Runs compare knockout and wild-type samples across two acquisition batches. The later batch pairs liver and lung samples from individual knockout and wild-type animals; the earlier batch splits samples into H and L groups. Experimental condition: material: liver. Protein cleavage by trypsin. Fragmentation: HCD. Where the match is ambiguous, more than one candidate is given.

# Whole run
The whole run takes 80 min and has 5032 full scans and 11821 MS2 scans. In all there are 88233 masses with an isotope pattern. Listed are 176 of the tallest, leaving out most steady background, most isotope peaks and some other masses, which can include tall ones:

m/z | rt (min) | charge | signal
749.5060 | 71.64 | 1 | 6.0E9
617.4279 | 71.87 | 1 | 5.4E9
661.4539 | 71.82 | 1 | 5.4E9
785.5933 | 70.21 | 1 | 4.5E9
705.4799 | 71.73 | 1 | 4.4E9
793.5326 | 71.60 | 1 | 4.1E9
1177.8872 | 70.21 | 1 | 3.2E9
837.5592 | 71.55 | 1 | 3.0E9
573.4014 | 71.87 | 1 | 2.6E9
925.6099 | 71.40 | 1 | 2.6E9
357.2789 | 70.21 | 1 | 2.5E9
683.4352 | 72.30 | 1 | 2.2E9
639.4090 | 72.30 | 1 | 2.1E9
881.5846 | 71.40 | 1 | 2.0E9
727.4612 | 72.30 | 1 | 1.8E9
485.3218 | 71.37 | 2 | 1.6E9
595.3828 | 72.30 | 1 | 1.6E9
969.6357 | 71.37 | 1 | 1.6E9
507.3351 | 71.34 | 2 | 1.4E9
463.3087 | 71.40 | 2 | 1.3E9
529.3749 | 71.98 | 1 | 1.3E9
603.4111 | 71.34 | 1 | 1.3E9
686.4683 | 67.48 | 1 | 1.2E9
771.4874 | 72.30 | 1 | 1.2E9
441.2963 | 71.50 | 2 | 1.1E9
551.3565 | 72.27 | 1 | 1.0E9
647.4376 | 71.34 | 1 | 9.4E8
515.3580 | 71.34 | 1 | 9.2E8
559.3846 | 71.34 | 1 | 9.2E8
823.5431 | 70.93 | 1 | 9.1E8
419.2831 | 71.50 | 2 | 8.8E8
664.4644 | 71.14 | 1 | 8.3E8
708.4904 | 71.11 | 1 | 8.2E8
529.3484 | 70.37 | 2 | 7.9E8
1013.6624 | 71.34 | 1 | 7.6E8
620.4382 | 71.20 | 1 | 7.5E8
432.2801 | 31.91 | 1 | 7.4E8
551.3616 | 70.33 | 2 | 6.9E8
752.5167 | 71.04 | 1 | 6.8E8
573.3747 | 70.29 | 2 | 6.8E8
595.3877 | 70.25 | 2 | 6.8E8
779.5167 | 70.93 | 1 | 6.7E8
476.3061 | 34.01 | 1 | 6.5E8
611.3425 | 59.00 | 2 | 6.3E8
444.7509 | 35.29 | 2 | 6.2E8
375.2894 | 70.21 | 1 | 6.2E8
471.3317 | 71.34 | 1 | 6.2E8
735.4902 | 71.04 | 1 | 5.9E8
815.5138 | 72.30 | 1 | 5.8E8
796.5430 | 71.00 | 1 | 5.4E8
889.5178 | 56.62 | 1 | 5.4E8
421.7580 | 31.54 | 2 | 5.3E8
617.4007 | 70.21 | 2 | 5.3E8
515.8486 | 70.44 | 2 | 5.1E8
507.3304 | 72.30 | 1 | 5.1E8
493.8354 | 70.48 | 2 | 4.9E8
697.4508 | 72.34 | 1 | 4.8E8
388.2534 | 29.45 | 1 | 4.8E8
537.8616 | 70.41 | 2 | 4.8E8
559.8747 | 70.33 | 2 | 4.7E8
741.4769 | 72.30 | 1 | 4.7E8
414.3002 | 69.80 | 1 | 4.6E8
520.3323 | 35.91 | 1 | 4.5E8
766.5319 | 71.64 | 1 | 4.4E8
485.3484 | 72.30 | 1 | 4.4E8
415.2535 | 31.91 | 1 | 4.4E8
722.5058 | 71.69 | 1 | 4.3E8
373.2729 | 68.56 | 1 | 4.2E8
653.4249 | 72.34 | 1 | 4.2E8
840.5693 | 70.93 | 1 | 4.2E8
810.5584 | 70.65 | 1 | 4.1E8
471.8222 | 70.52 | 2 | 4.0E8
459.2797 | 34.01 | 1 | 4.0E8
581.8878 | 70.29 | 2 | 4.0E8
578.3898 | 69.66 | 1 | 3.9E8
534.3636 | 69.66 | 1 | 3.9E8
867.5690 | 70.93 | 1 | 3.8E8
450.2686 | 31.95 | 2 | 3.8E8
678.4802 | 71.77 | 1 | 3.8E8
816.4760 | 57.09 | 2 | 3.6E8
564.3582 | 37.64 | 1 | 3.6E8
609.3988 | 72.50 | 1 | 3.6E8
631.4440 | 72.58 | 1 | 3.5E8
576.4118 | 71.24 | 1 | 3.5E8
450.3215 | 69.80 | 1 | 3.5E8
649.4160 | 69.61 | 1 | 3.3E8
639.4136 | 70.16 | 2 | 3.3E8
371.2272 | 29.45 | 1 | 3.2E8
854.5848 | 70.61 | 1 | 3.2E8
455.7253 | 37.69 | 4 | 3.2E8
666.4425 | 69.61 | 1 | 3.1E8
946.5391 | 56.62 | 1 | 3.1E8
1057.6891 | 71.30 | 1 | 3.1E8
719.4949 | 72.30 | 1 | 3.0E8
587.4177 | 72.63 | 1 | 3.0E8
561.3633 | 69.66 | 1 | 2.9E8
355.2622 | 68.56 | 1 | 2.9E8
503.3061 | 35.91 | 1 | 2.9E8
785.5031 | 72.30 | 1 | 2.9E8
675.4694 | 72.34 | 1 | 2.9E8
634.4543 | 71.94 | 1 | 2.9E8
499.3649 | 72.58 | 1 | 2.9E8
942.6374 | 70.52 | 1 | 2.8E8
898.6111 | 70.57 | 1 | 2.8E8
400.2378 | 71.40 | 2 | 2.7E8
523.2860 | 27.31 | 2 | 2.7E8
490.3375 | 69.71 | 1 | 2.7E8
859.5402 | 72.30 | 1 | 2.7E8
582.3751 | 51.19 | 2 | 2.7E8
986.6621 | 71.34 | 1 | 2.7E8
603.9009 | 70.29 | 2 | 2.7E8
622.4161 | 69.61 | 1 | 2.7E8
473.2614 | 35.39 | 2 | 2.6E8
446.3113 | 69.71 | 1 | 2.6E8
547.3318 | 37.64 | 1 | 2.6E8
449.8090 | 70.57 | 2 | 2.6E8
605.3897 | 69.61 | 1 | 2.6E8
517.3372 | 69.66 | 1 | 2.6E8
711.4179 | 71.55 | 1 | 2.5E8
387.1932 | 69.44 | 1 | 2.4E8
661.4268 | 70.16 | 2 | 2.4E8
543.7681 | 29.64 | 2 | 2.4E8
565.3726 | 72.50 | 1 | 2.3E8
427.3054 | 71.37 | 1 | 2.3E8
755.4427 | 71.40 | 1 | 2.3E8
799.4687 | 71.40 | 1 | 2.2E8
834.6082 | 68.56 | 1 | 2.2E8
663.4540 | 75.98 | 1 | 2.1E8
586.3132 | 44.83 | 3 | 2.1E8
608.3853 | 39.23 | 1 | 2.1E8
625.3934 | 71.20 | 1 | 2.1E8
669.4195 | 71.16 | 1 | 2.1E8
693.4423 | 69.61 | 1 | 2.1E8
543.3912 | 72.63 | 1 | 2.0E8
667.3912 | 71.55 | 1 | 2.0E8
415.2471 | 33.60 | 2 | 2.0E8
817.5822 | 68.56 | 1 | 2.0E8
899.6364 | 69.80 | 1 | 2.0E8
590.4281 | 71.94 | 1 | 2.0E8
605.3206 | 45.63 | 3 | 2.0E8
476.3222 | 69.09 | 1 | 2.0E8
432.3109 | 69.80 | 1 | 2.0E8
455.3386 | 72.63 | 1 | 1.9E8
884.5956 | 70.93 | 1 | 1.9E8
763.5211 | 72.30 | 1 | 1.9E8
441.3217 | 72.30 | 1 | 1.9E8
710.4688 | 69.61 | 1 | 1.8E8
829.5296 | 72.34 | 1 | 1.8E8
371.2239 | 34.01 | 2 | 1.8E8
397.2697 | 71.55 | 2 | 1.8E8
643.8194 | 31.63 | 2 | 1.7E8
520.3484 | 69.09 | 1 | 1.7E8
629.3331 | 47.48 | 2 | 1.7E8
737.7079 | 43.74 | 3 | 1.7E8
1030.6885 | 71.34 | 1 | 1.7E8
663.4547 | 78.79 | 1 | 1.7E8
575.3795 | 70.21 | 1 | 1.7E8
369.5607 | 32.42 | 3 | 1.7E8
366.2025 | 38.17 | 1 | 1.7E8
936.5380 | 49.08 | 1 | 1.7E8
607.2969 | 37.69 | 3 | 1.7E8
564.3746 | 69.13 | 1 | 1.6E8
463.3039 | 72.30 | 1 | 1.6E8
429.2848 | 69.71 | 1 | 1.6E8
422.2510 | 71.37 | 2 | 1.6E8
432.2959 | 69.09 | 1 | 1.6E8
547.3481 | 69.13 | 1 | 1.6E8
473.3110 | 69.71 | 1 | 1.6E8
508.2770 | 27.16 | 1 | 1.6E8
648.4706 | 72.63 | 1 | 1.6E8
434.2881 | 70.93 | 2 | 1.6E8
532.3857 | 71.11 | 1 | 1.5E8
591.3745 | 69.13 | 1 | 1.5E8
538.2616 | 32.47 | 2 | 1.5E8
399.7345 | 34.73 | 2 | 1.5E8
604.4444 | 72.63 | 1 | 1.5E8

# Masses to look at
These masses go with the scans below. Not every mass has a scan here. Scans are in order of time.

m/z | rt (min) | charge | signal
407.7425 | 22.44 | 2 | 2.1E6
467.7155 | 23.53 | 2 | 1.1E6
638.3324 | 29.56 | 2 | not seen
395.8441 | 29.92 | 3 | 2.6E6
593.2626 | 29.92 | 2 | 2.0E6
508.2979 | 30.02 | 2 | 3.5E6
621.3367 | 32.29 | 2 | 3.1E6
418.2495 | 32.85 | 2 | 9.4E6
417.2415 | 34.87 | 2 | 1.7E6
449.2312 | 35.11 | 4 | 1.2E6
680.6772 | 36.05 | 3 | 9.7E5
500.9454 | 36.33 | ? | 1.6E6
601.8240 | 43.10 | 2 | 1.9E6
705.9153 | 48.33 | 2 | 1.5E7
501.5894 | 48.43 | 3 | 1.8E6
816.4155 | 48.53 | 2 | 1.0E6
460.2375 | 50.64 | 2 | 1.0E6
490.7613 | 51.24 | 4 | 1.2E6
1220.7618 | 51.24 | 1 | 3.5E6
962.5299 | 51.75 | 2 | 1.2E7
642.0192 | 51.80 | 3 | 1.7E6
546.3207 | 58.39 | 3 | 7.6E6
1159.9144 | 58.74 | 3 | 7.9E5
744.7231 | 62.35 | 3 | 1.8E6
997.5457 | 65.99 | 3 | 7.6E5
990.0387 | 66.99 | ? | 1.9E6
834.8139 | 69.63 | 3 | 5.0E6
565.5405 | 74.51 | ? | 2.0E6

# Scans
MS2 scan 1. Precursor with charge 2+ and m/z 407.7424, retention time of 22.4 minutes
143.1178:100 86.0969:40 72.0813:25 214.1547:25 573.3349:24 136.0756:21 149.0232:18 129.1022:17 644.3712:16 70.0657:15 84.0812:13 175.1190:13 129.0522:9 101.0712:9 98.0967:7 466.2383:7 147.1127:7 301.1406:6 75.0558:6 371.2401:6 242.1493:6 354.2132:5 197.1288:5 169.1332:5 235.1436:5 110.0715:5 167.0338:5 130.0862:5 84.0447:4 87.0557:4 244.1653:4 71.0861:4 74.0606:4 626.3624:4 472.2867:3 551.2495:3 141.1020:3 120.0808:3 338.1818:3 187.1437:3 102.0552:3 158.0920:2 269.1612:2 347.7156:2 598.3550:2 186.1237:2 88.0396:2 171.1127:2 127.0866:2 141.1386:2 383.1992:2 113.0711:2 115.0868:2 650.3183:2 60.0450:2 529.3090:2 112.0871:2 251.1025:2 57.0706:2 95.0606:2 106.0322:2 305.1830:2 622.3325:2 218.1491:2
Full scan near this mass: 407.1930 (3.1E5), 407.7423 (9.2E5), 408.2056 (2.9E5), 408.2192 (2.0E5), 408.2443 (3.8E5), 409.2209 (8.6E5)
Fragment assignments:
- 175.12: y1
- 371.24: y3
- 472.29: y4
- 573.33: y5
- 644.37: y6
- 171.11: b1
- 242.15: b2
- 158.09: y1-NH3
- 354.21: y3-NH3
- 626.36: y6-H2O
- 143.12: a1
- 214.15: a2
- 169.13: PV-CO internal
- 197.13: PV internal
- 70.07: imm. P
- 72.08: imm. V
- 74.06: imm. T
- 86.10: imm. L/I
- 112.09: imm. R-NH3
Candidate sequences:
#1 [+57.0215]-LATTPVR (confidence 80%)
#2 [+57.0215]-IATTPVR (confidence 5%)

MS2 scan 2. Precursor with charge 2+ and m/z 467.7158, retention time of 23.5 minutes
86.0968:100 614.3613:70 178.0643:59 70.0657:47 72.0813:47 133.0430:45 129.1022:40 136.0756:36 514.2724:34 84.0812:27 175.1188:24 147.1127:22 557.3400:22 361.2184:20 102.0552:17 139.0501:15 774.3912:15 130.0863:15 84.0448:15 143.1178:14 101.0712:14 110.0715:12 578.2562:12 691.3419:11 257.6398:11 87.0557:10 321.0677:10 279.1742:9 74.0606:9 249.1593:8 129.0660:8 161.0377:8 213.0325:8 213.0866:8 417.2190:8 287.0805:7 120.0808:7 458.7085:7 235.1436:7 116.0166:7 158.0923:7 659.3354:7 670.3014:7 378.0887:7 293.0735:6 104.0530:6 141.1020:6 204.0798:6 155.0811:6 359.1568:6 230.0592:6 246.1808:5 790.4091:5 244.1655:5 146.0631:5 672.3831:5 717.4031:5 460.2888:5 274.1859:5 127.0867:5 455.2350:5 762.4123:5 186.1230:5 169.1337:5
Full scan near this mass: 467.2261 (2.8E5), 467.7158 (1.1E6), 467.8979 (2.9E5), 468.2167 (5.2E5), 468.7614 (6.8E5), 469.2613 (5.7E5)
Fragment assignments:
- 175.12: y1
- 274.19: y2
- 361.22: y3
- 460.29: y4
- 557.34: y5
- 279.17: y5^2
- 614.36: y6
- 774.39: y7
- 321.07: b2
- 378.09: b3
- 158.09: y1-NH3
- 133.04: a1
- 293.07: a2
- 458.71: p-H2O^2
- 70.07: imm. P
- 72.08: imm. V
Candidate sequences:
#1 C[+57.0215]C[+57.0215]GPVSVR (confidence 99%)

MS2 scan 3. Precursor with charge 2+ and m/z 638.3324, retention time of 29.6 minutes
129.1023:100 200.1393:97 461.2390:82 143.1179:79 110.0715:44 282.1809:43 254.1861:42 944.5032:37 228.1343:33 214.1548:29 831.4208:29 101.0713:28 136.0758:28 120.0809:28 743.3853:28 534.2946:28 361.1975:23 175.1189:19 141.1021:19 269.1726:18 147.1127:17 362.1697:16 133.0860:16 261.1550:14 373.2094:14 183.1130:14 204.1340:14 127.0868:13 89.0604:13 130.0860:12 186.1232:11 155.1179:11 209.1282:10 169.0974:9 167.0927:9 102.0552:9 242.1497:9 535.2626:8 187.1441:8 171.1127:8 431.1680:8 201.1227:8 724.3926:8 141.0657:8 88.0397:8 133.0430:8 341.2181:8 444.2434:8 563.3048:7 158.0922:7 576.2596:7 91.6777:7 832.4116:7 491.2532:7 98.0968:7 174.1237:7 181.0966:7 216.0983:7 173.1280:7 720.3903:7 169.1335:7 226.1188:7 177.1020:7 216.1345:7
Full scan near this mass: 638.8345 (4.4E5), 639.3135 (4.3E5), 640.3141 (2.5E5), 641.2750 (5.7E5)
Fragment assignments:
- 147.11: y1
- 373.21: y3
- 444.24: y4
- 720.39: y6
- 171.11: b1
- 242.15: b2
- 832.41: b7
- 129.10: y1-H2O
- 130.09: y1-NH3
- 831.42: y7-H2O
- 143.12: a1
- 214.15: a2
- 101.07: imm. Q
- 102.06: imm. E
- 136.08: imm. Y
Candidate sequences:
#1 [+57.0215]-LAQGEYIAPEK (confidence 75%)

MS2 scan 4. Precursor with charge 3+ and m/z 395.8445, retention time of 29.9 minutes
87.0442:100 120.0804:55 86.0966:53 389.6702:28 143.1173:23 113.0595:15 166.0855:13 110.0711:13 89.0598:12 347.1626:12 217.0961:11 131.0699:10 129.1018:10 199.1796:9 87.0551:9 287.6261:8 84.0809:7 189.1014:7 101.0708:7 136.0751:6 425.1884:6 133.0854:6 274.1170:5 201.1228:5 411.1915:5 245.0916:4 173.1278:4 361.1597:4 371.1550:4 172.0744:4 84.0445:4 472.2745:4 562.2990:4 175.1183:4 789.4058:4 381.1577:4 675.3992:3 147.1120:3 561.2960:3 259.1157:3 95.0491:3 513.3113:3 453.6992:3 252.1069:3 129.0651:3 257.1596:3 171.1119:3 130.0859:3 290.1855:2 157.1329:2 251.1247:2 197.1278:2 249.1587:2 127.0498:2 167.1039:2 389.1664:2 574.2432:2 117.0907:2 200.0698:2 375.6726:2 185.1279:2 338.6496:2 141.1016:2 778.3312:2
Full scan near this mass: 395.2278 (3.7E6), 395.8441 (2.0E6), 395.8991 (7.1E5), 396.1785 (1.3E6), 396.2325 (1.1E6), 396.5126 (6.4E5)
Fragment assignments:
- 166.09: y1
- 252.11: b2
- 389.17: b3
- 259.12: b4^2
- 574.24: b5
- 287.63: b5^2
- 361.16: b6^2
- 778.33: b7
- 389.67: b7^2
- 425.19: b8^2
- 453.70: b9^2
- 371.16: b3-H2O
- 381.16: b7-NH3^2
- 84.04: imm. Q-NH3
- 87.06: imm. N
- 101.07: imm. Q
- 110.07: imm. H
- 120.08: imm. F
Candidate sequences:
#1 HNHQGFGAGNF (confidence 99%)

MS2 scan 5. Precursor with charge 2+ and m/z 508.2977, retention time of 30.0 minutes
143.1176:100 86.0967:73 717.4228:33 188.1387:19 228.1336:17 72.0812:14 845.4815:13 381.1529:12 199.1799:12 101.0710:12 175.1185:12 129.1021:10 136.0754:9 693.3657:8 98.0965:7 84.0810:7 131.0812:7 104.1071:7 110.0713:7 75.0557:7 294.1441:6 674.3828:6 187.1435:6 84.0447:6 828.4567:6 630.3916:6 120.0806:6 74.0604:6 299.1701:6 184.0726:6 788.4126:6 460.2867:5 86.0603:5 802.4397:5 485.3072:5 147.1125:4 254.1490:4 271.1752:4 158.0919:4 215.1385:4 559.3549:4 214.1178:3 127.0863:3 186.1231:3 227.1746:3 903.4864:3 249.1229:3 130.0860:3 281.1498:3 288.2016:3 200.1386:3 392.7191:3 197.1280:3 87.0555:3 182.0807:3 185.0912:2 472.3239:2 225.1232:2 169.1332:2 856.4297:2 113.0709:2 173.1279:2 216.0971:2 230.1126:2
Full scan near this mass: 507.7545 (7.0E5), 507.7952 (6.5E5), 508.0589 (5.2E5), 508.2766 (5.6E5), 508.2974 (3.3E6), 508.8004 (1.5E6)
Fragment assignments:
- 175.12: y1
- 288.20: y2
- 460.29: y4
- 559.35: y5
- 630.39: y6
- 717.42: y7
- 845.48: y8
- 299.17: b2
- 158.09: y1-NH3
- 828.46: y8-NH3
- 143.12: a1
- 271.18: a2
- 187.14: TL-CO internal
- 197.13: TL-H2O internal
- 215.14: TL internal
- 216.10: QS internal
- 72.08: imm. V
- 74.06: imm. T
- 84.04: imm. Q-NH3
- 86.10: imm. L/I
- 101.07: imm. Q
Candidate sequences:
#1 [+57.0215]-IQSAVATLR (confidence 90%)

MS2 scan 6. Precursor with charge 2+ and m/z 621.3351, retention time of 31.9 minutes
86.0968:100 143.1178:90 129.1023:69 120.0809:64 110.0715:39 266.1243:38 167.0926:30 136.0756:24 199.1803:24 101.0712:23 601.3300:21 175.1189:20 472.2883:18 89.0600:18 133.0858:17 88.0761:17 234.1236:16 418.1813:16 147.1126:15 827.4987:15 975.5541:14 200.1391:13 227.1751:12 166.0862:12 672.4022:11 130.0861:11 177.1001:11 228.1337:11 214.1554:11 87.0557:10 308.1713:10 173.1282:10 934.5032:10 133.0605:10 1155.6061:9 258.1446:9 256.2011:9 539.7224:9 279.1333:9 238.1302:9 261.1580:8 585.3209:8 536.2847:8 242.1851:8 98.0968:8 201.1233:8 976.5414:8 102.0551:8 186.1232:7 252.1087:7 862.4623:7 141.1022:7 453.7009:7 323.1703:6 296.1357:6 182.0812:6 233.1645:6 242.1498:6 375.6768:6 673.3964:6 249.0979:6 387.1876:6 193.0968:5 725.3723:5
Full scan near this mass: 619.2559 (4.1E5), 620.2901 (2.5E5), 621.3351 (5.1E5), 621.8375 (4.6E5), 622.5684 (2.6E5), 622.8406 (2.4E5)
Fragment assignments:
- 147.11: y1
- 673.40: y6
- 934.50: y8
- 536.28: y9^2
- 308.17: b2
- 725.37: b6
- 129.10: y1-H2O
- 130.09: y1-NH3
- 258.14: y2-H2O
- 387.19: y3-NH3
- 143.12: a1
- 86.10: imm. L/I
- 87.06: imm. N
- 101.07: imm. Q
- 102.06: imm. E
- 110.07: imm. H
- 120.08: imm. F
Candidate sequences:
#1 [+57.0215]-IHNFGVIQEK (confidence 70%)

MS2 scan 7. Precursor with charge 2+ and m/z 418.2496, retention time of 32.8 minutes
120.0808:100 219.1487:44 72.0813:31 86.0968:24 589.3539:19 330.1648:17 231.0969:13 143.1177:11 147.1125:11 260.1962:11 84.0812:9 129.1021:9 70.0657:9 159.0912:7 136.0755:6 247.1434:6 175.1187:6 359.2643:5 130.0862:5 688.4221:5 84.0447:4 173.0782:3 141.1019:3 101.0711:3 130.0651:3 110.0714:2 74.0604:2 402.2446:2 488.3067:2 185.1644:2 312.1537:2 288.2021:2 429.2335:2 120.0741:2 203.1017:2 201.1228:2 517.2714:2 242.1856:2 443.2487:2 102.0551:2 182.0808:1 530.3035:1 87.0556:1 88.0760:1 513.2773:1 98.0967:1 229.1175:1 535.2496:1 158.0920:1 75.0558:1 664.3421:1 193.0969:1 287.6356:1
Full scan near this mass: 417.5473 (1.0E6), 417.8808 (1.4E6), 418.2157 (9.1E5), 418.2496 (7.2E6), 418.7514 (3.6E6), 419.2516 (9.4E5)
Fragment assignments:
- 147.11: y1
- 260.20: y2
- 359.26: y3
- 488.31: y4
- 589.35: y5
- 688.42: y6
- 247.14: b2
- 129.10: y1-H2O
- 130.09: y1-NH3
- 242.19: y2-H2O
- 219.15: a2
- 201.12: VT internal
- 203.10: TE-CO internal
- 229.12: EV internal
- 231.10: TE internal
- 312.15: VTE-H2O internal
- 330.16: VTE internal
- 429.23: VTEV internal
- 443.25: TEVI internal
- 72.08: imm. V
- 74.06: imm. T
- 84.04: imm. E-H2O
- 84.08: imm. K-NH3
- 86.10: imm. L/I
- 102.06: imm. E
- 120.08: imm. F
Candidate sequences:
#1 FVTEVIK (confidence 99%)

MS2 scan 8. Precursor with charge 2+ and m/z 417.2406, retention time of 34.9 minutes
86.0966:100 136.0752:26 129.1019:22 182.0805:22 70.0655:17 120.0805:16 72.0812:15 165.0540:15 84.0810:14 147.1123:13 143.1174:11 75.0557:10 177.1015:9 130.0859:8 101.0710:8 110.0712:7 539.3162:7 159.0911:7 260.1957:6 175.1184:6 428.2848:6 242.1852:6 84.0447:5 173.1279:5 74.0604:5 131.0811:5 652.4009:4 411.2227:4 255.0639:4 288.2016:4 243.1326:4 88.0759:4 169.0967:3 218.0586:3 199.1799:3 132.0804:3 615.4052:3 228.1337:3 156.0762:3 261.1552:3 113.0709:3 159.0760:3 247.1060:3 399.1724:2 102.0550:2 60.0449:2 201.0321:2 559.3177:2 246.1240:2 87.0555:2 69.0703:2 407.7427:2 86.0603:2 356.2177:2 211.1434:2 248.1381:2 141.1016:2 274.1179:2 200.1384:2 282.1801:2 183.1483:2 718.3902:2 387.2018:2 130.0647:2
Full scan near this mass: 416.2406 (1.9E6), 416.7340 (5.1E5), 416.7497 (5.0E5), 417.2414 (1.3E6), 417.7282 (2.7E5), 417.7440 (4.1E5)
Fragment assignments: -
Candidate sequences: not identified

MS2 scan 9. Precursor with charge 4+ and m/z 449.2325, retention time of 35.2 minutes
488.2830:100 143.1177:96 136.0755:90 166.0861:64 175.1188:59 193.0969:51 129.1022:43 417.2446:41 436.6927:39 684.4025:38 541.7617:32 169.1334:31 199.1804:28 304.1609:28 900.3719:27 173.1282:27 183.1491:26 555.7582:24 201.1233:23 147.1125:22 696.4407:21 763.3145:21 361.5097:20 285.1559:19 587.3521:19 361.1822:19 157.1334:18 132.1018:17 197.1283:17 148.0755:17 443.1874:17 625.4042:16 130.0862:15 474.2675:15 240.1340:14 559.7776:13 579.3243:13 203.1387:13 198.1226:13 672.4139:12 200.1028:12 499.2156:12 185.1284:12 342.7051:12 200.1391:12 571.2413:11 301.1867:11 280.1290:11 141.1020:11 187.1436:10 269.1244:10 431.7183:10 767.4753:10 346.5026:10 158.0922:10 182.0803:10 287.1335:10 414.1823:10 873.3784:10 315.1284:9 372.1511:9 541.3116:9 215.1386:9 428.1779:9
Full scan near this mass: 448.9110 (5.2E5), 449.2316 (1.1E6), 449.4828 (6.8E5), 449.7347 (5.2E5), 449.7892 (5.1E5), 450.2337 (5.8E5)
Fragment assignments:
- 175.12: y1
- 304.16: y2
- 417.24: y3
- 488.28: y4
- 587.35: y5
- 684.40: y6
- 342.71: y6^2
- 763.31: b6
- 900.37: b7
- 499.22: b8^2
- 555.76: b9^2
- 158.09: y1-NH3
- 287.13: y2-NH3
- 193.10: a1
- 136.08: imm. Y
Candidate sequences:
#1 [+57.0215]-YGAHNYHPLPVALER (confidence 60%)
#2 YGAH[+57.0215]NYHPLPVALER (confidence 5%)

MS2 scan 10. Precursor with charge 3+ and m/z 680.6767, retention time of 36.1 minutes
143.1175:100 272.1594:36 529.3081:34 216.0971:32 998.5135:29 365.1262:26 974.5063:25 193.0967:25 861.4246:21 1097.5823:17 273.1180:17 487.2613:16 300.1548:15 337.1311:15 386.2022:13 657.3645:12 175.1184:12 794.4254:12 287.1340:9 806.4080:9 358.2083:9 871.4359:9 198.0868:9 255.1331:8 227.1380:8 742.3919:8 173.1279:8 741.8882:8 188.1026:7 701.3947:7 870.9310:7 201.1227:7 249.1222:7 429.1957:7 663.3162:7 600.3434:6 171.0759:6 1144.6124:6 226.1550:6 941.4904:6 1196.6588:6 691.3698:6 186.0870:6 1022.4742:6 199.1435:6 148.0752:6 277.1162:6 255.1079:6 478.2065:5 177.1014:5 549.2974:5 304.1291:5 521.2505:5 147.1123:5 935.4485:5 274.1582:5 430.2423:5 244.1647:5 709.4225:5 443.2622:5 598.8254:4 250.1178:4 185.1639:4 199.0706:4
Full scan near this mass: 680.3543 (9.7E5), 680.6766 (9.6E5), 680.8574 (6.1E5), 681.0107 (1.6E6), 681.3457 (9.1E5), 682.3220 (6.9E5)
Fragment assignments:
- 175.12: y1
- 529.31: y5
- 657.36: y6
- 794.43: y7
- 941.49: y8
- 998.51: y9
- 1097.58: y10
- 549.30: y10^2
- 1196.66: y11
- 598.83: y11^2
- 691.37: y13^2
- 741.89: y14^2
- 806.41: y15^2
- 870.93: y16^2
- 935.45: y17^2
- 300.15: b2
- 429.20: b3
- 358.21: y3-NH3
- 143.12: a1
- 272.16: a2
- 173.13: SI-CO internal
- 186.09: GQ internal
- 199.14: VV internal
- 201.12: SI internal
- 287.13: TGQ internal
- 386.20: TGQV internal
- 742.39: y14^2 13C
- 871.44: y16^2 13C
Candidate sequences:
#1 [+57.0215]-LEEETGQVVGFHQPGSIR (confidence 80%)

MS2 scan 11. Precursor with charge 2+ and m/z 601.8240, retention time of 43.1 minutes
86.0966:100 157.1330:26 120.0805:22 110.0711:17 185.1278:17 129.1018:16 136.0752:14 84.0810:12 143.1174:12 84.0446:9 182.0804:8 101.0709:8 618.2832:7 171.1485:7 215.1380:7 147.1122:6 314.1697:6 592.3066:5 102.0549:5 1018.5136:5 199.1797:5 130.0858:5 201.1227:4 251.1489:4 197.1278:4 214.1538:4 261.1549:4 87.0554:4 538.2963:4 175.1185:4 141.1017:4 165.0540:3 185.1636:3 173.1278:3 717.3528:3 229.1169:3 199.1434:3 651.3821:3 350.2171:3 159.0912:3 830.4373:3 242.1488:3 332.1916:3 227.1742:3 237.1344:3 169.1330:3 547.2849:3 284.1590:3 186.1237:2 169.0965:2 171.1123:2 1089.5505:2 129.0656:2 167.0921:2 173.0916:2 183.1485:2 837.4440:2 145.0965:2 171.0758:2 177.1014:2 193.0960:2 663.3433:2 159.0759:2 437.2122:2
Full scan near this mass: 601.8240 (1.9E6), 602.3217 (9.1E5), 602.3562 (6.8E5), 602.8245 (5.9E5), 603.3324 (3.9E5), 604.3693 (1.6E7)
Fragment assignments:
- 182.08: y1
- 618.28: y5
- 717.35: y6
- 830.44: y7
- 1018.51: y9
- 1089.55: y10
- 185.13: b2
- 157.13: a2
- 143.12: LG-CO internal
- 159.08: AS internal
- 171.11: LG internal
- 197.13: TL-H2O internal
- 215.14: TL internal
- 237.13: VH internal
- 251.15: HL internal
- 350.22: LVH internal
- 437.21: HLGE internal
- 84.04: imm. E-H2O
- 86.10: imm. L/I
- 102.05: imm. E
- 110.07: imm. H
- 136.08: imm. Y
Candidate sequences:
#1 LASTLVHLGEY (confidence 85%)

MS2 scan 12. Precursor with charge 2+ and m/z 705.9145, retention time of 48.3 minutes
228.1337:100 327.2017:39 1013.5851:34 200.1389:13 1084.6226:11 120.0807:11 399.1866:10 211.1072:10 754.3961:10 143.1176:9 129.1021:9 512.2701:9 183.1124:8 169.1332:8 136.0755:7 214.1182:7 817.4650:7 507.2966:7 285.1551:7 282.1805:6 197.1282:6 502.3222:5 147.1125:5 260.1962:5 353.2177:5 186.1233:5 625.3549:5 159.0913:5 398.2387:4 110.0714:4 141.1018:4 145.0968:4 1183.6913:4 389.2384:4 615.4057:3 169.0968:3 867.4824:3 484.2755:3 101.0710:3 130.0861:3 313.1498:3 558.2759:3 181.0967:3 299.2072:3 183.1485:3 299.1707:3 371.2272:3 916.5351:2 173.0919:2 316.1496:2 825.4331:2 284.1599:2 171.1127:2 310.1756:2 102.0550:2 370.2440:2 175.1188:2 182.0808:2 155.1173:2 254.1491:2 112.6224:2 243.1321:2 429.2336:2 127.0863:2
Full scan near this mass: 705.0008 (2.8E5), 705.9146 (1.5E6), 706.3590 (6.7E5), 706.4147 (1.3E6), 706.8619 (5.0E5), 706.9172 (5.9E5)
Fragment assignments:
- 147.11: y1
- 260.20: y2
- 389.24: y3
- 502.32: y4
- 615.41: y5
- 817.47: y7
- 916.54: y8
- 1013.59: y9
- 507.30: y9^2
- 1084.62: y10
- 1183.69: y11
- 228.13: b2
- 327.20: b3
- 398.24: b4
- 129.10: y1-H2O
- 130.09: y1-NH3
- 371.23: y3-H2O
- 211.11: b2-NH3
- 310.18: b3-NH3
- 200.14: a2
- 299.21: a3
- 370.24: a4
- 141.10: AP-CO internal
- 143.12: VA-CO internal
- 169.10: AP internal
- 169.13: PV-CO internal
- 171.11: VA internal
- 186.12: NV-CO internal
- 197.13: PV internal
- 214.12: NV internal
- 243.13: IE internal
- 284.16: PVS internal
- 285.16: NVA internal
- 316.15: SDI internal
- 399.19: PVSD internal
- 429.23: SDII internal
- 512.27: PVSDI internal
- 625.35: PVSDII internal
- 102.06: imm. E
Candidate sequences:
#1 LNVAPVSDIIEIK (confidence 99%)

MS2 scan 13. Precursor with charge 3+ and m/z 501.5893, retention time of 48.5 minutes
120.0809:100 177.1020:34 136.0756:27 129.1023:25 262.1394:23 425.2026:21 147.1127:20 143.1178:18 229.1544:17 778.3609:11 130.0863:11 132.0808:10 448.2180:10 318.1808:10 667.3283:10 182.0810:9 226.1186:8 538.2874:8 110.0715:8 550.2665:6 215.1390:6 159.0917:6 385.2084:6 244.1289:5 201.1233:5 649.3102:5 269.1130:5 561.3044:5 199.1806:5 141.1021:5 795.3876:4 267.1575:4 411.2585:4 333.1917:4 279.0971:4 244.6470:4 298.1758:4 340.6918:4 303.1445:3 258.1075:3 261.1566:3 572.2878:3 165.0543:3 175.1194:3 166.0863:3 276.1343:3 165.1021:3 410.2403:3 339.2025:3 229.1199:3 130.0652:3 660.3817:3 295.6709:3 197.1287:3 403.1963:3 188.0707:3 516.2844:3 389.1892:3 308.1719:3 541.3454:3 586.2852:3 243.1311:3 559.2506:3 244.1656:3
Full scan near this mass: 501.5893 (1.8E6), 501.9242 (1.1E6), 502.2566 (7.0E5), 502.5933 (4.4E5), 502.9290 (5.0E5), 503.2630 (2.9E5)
Fragment assignments:
- 147.11: y1
- 262.14: y2
- 425.20: y3
- 538.29: y4
- 667.33: y5
- 795.39: y6
- 333.19: b2
- 448.22: b3
- 561.30: b4
- 129.10: y1-H2O
- 130.09: y1-NH3
- 244.13: y2-H2O
- 778.36: y6-NH3
- 389.19: y6-H2O^2
- 177.10: a1
- 201.12: DI-CO internal
- 229.12: DI internal
- 258.11: QE internal
- 276.13: FQ internal
- 279.10: YD internal
- 120.08: imm. F
- 136.08: imm. Y
Candidate sequences:
#1 [+57.0215]-FKDIFQEIYDK (confidence 70%)

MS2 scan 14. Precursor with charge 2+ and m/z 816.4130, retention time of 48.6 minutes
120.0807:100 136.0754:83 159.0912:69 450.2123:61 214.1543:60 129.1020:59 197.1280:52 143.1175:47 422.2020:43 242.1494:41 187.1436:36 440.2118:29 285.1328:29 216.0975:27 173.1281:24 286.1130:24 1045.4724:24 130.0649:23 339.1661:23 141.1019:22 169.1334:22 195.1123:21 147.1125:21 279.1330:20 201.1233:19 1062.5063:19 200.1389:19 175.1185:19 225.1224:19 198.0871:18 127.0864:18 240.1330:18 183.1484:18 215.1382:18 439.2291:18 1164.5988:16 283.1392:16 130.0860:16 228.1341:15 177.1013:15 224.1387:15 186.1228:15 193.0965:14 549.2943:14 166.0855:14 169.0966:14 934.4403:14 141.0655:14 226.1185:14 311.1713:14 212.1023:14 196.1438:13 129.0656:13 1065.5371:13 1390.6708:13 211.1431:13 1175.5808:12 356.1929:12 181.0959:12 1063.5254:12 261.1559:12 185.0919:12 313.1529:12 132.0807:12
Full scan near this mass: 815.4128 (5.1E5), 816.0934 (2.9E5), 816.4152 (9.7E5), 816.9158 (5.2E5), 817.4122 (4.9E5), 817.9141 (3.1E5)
Fragment assignments:
- 166.09: y1
- 313.15: y2
- 450.21: y3
- 934.44: y8
- 1062.51: y9
- 1175.58: y10
- 1390.67: y12
- 242.15: b2
- 356.19: b3
- 1045.47: y9-NH3
- 224.14: b2-H2O
- 225.12: b2-NH3
- 339.17: b3-NH3
- 439.23: b4-H2O
- 440.21: b4-NH3
- 1065.54: b10-H2O
- 1164.60: b11-H2O
- 214.15: a2
- 120.08: imm. F
Candidate sequences:
#1 QLNTIQNAEAVHFF (confidence 99%)

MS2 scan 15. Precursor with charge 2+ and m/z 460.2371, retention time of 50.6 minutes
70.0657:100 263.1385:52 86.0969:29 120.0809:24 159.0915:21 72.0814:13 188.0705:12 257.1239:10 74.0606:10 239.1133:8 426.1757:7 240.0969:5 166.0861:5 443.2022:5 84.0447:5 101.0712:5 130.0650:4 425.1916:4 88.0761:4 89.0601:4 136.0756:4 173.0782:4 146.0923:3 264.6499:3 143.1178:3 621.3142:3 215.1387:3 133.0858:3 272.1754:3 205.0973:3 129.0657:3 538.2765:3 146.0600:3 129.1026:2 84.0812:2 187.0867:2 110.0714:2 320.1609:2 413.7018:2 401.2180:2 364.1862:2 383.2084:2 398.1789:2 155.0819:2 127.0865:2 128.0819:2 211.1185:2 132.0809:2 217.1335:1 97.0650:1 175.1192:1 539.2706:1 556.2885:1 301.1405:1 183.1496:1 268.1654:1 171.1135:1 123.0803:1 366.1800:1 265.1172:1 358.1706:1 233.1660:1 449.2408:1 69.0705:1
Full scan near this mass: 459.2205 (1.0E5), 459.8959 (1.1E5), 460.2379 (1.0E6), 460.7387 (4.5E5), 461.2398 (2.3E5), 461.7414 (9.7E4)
Fragment assignments:
- 166.09: y1
- 263.14: y2
- 364.19: y3
- 257.12: b2
- 443.20: b3
- 556.29: b4
- 239.11: b2-H2O
- 240.10: b2-NH3
- 425.19: b3-H2O
- 426.18: b3-NH3
- 538.28: b4-H2O
- 101.07: a1
- 215.14: IT internal
- 383.21: WIT-H2O internal
- 401.22: WIT internal
- 70.07: imm. P
- 74.06: imm. T
- 84.04: imm. Q-NH3
- 86.10: imm. L/I
- 120.08: imm. F
- 159.09: imm. W
Candidate sequences:
#1 QQWITPF (confidence 95%)

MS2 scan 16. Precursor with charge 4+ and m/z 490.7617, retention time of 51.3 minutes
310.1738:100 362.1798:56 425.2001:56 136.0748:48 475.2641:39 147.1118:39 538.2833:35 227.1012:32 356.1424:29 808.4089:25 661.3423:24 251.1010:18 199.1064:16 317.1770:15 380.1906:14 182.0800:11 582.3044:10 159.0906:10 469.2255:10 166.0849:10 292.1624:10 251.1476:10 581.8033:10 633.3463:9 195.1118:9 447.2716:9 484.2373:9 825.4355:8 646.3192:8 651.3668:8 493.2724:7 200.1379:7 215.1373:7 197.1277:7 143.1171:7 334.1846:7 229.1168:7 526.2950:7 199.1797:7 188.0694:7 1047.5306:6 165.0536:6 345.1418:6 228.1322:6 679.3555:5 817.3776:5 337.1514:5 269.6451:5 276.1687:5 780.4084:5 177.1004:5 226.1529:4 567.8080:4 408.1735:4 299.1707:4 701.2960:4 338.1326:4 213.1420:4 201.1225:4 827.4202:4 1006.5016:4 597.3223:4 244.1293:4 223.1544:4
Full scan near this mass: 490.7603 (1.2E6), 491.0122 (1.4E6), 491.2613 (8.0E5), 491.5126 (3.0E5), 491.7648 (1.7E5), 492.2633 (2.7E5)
Fragment assignments:
- 147.11: y1
- 310.17: y2
- 425.20: y3
- 538.28: y4
- 269.65: y4^2
- 651.37: y5
- 780.41: y6
- 1006.50: y8
- 380.19: b3
- 493.27: b4
- 679.36: b5
- 292.16: y2-H2O
- 408.17: y3-NH3
- 362.18: b3-H2O
- 475.26: b4-H2O
- 661.34: b5-H2O
- 808.41: b6-H2O
- 581.80: b9-H2O^2
- 646.32: b10-H2O^2
- 215.14: a2
- 199.11: PE-CO internal
- 201.12: ID-CO internal
- 223.15: IH-CO internal
- 226.15: KP internal
- 227.10: PE internal
- 229.12: ID internal
- 251.15: IH internal
- 276.17: FK internal
- 338.13: PEE-H2O internal
- 356.14: PEE internal
- 469.23: PEEL internal
- 484.24: KPEE internal
- 136.07: imm. Y
- 159.09: imm. W
- 582.30: b9-H2O^2 13C
Candidate sequences:
#1 EIHLWFKPEELIDYK (confidence 99%)

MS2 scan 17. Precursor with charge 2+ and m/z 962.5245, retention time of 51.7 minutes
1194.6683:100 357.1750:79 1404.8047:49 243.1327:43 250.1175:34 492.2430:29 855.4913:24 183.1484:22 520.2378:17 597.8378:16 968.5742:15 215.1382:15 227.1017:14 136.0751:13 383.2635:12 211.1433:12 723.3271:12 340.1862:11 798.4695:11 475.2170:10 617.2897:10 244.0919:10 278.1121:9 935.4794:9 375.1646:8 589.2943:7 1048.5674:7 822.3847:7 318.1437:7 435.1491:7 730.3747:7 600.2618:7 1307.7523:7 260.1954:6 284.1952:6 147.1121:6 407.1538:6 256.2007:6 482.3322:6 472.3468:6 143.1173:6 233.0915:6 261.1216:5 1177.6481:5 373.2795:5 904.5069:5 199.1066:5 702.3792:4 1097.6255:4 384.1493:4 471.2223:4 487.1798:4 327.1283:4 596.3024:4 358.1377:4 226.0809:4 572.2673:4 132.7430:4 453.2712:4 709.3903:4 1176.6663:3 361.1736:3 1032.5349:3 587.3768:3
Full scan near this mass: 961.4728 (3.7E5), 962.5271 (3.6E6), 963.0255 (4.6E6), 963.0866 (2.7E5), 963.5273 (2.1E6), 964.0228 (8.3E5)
Fragment assignments:
- 147.11: y1
- 260.20: y2
- 373.28: y3
- 472.35: y4
- 587.38: y5
- 798.47: y7
- 855.49: y8
- 968.57: y9
- 1097.63: y10
- 1194.67: y11
- 597.84: y11^2
- 1307.75: y12
- 1404.80: y13
- 243.13: b2
- 357.18: b3
- 520.24: b4
- 617.29: b5
- 730.37: b6
- 1176.67: y11-H2O
- 1177.65: y11-NH3
- 600.26: b5-NH3
- 215.14: a2
- 492.24: a4
- 589.29: a5
- 702.38: a6
- 183.15: PI-CO internal
- 199.11: PE-CO internal
- 211.14: PI internal
- 226.08: EN-H2O internal
- 227.10: PE internal
- 244.09: EN internal
- 250.12: NY-CO internal
- 261.12: YP internal
- 278.11: NY internal
- 327.13: PND internal
- 340.19: IPE internal
- 375.16: NYP internal
- 384.15: GPND internal
- 407.15: ENY internal
- 453.27: IPEL internal
- 136.08: imm. Y
Candidate sequences:
#1 LENYPIPELGPNDVLLK (confidence 99%)

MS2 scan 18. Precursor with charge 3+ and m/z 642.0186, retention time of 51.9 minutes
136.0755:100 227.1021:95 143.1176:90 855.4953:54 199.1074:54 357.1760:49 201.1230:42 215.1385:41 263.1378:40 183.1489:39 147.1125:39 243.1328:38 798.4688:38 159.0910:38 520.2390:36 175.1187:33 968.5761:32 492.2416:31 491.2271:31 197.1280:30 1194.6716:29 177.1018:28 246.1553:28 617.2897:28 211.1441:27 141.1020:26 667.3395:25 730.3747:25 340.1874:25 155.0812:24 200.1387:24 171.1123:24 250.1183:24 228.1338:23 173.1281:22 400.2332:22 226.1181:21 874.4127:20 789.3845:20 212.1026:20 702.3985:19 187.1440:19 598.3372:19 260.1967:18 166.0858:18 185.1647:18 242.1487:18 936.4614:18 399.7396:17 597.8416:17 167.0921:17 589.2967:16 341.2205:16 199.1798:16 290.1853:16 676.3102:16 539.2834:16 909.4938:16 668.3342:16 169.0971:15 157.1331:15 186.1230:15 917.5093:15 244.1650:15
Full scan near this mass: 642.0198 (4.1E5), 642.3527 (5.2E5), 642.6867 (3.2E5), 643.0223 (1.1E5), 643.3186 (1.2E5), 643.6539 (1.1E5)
Same neutral mass as scan 17, in a different charge state and at about the same time. Shared peaks include scan 17's b6, y1, y2, y7, y8, y9, y11 and y11^2.
Fragment assignments:
- 147.11: y1
- 260.20: y2
- 187.14: y3^2
- 798.47: y7
- 399.74: y7^2
- 855.50: y8
- 968.58: y9
- 1194.67: y11
- 597.84: y11^2
- 243.13: b2
- 357.18: b3
- 520.24: b4
- 617.29: b5
- 730.37: b6
- 215.14: a2
- 492.24: a4
- 589.30: a5
- 340.19: IPE internal
- 539.28: PNDVL internal
- 136.08: imm. Y
Candidate sequences:
#1 LENYPIPELGPNDVLLK (confidence 99%)

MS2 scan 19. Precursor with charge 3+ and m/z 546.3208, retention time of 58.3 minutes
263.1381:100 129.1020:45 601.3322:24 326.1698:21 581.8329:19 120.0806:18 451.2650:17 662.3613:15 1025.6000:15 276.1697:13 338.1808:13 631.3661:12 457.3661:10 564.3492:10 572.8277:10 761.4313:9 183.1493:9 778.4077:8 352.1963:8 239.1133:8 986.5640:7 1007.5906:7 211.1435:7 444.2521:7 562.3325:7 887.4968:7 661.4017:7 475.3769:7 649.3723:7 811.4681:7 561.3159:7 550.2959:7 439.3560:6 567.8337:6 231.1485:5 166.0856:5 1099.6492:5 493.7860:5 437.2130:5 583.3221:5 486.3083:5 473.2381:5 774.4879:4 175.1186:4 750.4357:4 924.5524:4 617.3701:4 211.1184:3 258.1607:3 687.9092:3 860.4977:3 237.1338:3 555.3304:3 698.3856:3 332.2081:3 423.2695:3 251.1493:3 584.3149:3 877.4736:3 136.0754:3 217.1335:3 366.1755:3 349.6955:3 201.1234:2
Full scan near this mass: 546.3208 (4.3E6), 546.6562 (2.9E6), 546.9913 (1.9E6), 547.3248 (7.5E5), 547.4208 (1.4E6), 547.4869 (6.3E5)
Fragment assignments:
- 166.09: y1
- 263.14: y2
- 276.17: b2
- 486.31: b4
- 601.33: b5
- 698.39: b6
- 349.70: b6^2
- 811.47: b7
- 924.55: b8
- 1025.60: b9
- 581.83: b10^2
- 631.37: b11^2
- 687.91: b12^2
- 258.16: b2-H2O
- 583.32: b5-H2O
- 1007.59: b9-H2O
- 572.83: b10-H2O^2
- 183.15: PL-CO internal
- 211.12: TH-CO internal
- 211.14: PL internal
- 237.13: HV internal
- 239.11: TH internal
- 326.17: PLD internal
- 338.18: THV internal
- 352.20: ITH internal
- 451.27: ITHV internal
- 473.24: FPLD internal
- 562.33: PLITH internal
- 661.40: PLITHV internal
- 120.08: imm. F
Candidate sequences:
#1 KFPLDPLITHVLPF (confidence 99%)

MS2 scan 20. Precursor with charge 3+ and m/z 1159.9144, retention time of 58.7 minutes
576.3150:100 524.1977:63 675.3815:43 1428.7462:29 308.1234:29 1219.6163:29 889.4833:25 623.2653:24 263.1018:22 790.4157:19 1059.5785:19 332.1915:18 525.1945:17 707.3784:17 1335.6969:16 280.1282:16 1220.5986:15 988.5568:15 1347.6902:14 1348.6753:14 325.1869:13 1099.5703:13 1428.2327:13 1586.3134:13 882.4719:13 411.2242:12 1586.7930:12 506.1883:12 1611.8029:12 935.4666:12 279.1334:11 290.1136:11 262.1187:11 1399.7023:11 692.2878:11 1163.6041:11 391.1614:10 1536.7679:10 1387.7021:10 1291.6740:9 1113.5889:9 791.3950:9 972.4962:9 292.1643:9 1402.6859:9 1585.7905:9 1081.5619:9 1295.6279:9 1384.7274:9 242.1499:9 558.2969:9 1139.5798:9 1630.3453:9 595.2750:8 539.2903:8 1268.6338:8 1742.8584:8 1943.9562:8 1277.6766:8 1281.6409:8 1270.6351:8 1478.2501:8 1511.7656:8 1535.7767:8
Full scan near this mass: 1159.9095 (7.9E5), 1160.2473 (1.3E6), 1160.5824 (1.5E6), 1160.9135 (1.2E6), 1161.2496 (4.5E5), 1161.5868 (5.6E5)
Fragment assignments:
- 332.19: y4
- 576.32: y6
- 675.38: y7
- 790.42: y8
- 889.48: y9
- 988.56: y10
- 1059.58: y11
- 1219.62: y12
- 1347.69: y13
- 1611.80: y15
- 1742.86: y16
- 1099.57: y21^2
- 1163.60: y22^2
- 1277.68: y24^2
- 1384.73: y26^2
- 1428.23: y27^2
- 1585.79: y30^2
- 308.12: b2
- 524.20: b4
- 623.27: b5
- 1535.78: b14
- 290.11: b2-H2O
- 391.16: b3-H2O
- 506.19: b4-H2O
- 692.29: b6-H2O
- 280.13: a2
- 595.28: a5
- 262.12: FGG internal
- 292.16: YK internal
- 411.22: VDVP internal
- 1428.75: y27^2 13C
- 1536.77: b14 13C
Candidate sequences:
#1 [+57.0215]-YSTDVSVDEVKALASLMTYKC[+57.0215]AVVDVPFGGAK (confidence 70%)

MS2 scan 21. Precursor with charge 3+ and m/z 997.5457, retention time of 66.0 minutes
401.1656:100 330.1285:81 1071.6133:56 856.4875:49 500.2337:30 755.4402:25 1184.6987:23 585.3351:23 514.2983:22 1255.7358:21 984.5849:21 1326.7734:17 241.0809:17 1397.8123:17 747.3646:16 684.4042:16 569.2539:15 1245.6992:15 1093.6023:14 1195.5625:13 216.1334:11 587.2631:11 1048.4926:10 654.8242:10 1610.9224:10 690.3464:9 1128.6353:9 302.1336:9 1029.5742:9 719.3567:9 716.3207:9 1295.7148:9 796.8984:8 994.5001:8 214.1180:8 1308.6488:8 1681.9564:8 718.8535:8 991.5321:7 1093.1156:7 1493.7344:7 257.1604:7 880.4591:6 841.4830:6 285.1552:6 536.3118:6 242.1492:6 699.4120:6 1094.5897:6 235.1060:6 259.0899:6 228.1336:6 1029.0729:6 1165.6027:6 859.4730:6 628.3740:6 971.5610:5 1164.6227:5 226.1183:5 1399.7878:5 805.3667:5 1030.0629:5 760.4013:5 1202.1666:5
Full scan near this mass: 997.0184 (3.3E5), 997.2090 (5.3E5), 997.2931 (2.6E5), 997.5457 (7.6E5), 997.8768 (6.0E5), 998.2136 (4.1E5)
Fragment assignments:
- 1071.61: b10
- 1184.70: b11
- 1255.74: b12
- 991.53: p-NH3^3
Candidate sequences:
#1 EVDIFALGLILAELLHTC[+57.0215]FTESEKIK picked at isotope +1 (confidence 35%)
#2 SQQVEHVLMEGAKAAGAVLSAVVDSIRPK (confidence 15%)

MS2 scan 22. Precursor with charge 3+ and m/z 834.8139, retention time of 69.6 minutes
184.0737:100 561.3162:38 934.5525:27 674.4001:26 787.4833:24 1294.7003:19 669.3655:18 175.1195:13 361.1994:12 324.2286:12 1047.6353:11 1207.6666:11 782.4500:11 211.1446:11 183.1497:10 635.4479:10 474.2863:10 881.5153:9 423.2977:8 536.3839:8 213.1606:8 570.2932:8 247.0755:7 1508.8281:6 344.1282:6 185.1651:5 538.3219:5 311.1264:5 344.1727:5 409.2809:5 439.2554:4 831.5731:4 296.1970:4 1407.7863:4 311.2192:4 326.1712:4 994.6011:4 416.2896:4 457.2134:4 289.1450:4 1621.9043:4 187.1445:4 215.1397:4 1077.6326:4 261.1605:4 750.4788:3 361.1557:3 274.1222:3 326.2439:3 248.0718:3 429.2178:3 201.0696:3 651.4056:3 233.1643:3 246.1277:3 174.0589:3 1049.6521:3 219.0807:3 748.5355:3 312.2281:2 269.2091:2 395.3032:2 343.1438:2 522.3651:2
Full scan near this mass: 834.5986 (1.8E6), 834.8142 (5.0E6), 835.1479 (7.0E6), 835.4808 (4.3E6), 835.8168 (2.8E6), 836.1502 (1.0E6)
Fragment assignments:
- 175.12: y1
- 361.20: y2
- 474.29: y3
- 561.32: y4
- 674.40: y5
- 787.48: y6
- 934.55: y7
- 1047.64: y8
- 1207.67: y9
- 1294.70: y10
- 1407.79: y11
- 1508.83: y12
- 1621.90: y13
- 247.08: b2
- 344.13: b3
- 457.21: b4
- 570.29: b5
- 669.37: b6
- 782.45: b7
- 881.52: b8
- 994.60: b9
- 344.17: y2-NH3
- 1077.63: b10-H2O
- 219.08: a2
- 429.22: a4
- 183.15: PI-CO internal
- 185.17: LV-CO internal
- 187.14: LT-CO internal
- 211.14: PI internal
- 213.16: LV internal
- 215.14: LT internal
- 233.16: LF-CO internal
- 246.13: C[+57.0215]L-CO internal
- 248.07: SC[+57.0215] internal
- 261.16: LF internal
- 274.12: C[+57.0215]L internal
- 312.23: VLV internal
- 324.23: PIL internal
- 326.17: DPI internal
- 326.24: ILV internal
- 343.14: LSC[+57.0215]-H2O internal
- 361.16: LSC[+57.0215] internal
- 423.30: PILV internal
- 439.26: DPIL internal
- 536.38: PILVL internal
- 635.45: PILVLV internal
Candidate sequences:
#1 MDPILVLVLTLSC[+57.0215]LFLLSLWR (confidence 99%)

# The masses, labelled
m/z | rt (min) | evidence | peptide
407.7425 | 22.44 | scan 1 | [+57.0215]-LATTPVR (I or L uncertain)
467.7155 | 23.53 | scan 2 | C[+57.0215]C[+57.0215]GPVSVR
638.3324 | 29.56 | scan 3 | [+57.0215]-LAQGEYIAPEK (uncertain)
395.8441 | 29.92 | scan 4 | HNHQGFGAGNF
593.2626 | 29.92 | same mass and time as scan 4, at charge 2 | HNHQGFGAGNF
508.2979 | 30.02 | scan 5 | [+57.0215]-IQSAVATLR
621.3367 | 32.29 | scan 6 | [+57.0215]-IHNFGVIQEK (uncertain)
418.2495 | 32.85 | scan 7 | FVTEVIK
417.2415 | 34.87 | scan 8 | unassigned
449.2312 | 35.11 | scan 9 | [+57.0215]-YGAHNYHPLPVALER (uncertain)
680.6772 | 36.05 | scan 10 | [+57.0215]-LEEETGQVVGFHQPGSIR (uncertain)
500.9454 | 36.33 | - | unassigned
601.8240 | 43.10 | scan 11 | LASTLVHLGEY
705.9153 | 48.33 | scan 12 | LNVAPVSDIIEIK
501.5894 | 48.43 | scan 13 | [+57.0215]-FKDIFQEIYDK (uncertain)
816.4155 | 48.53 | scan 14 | QLNTIQNAEAVHFF
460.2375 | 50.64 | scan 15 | QQWITPF
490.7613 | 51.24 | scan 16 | EIHLWFKPEELIDYK
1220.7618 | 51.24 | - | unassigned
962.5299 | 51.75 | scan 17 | LENYPIPELGPNDVLLK
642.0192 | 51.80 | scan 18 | LENYPIPELGPNDVLLK
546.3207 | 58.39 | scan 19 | KFPLDPLITHVLPF
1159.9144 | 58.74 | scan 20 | [+57.0215]-YSTDVSVDEVKALASLMTYKC[+57.0215]AVVDVPFGGAK (uncertain)
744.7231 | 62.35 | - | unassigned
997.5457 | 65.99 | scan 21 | EVDIFALGLILAELLHTC[+57.0215]FTESEKIK picked at isotope +1 (only a guess)
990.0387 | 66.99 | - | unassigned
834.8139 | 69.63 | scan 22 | MDPILVLVLTLSC[+57.0215]LFLLSLWR
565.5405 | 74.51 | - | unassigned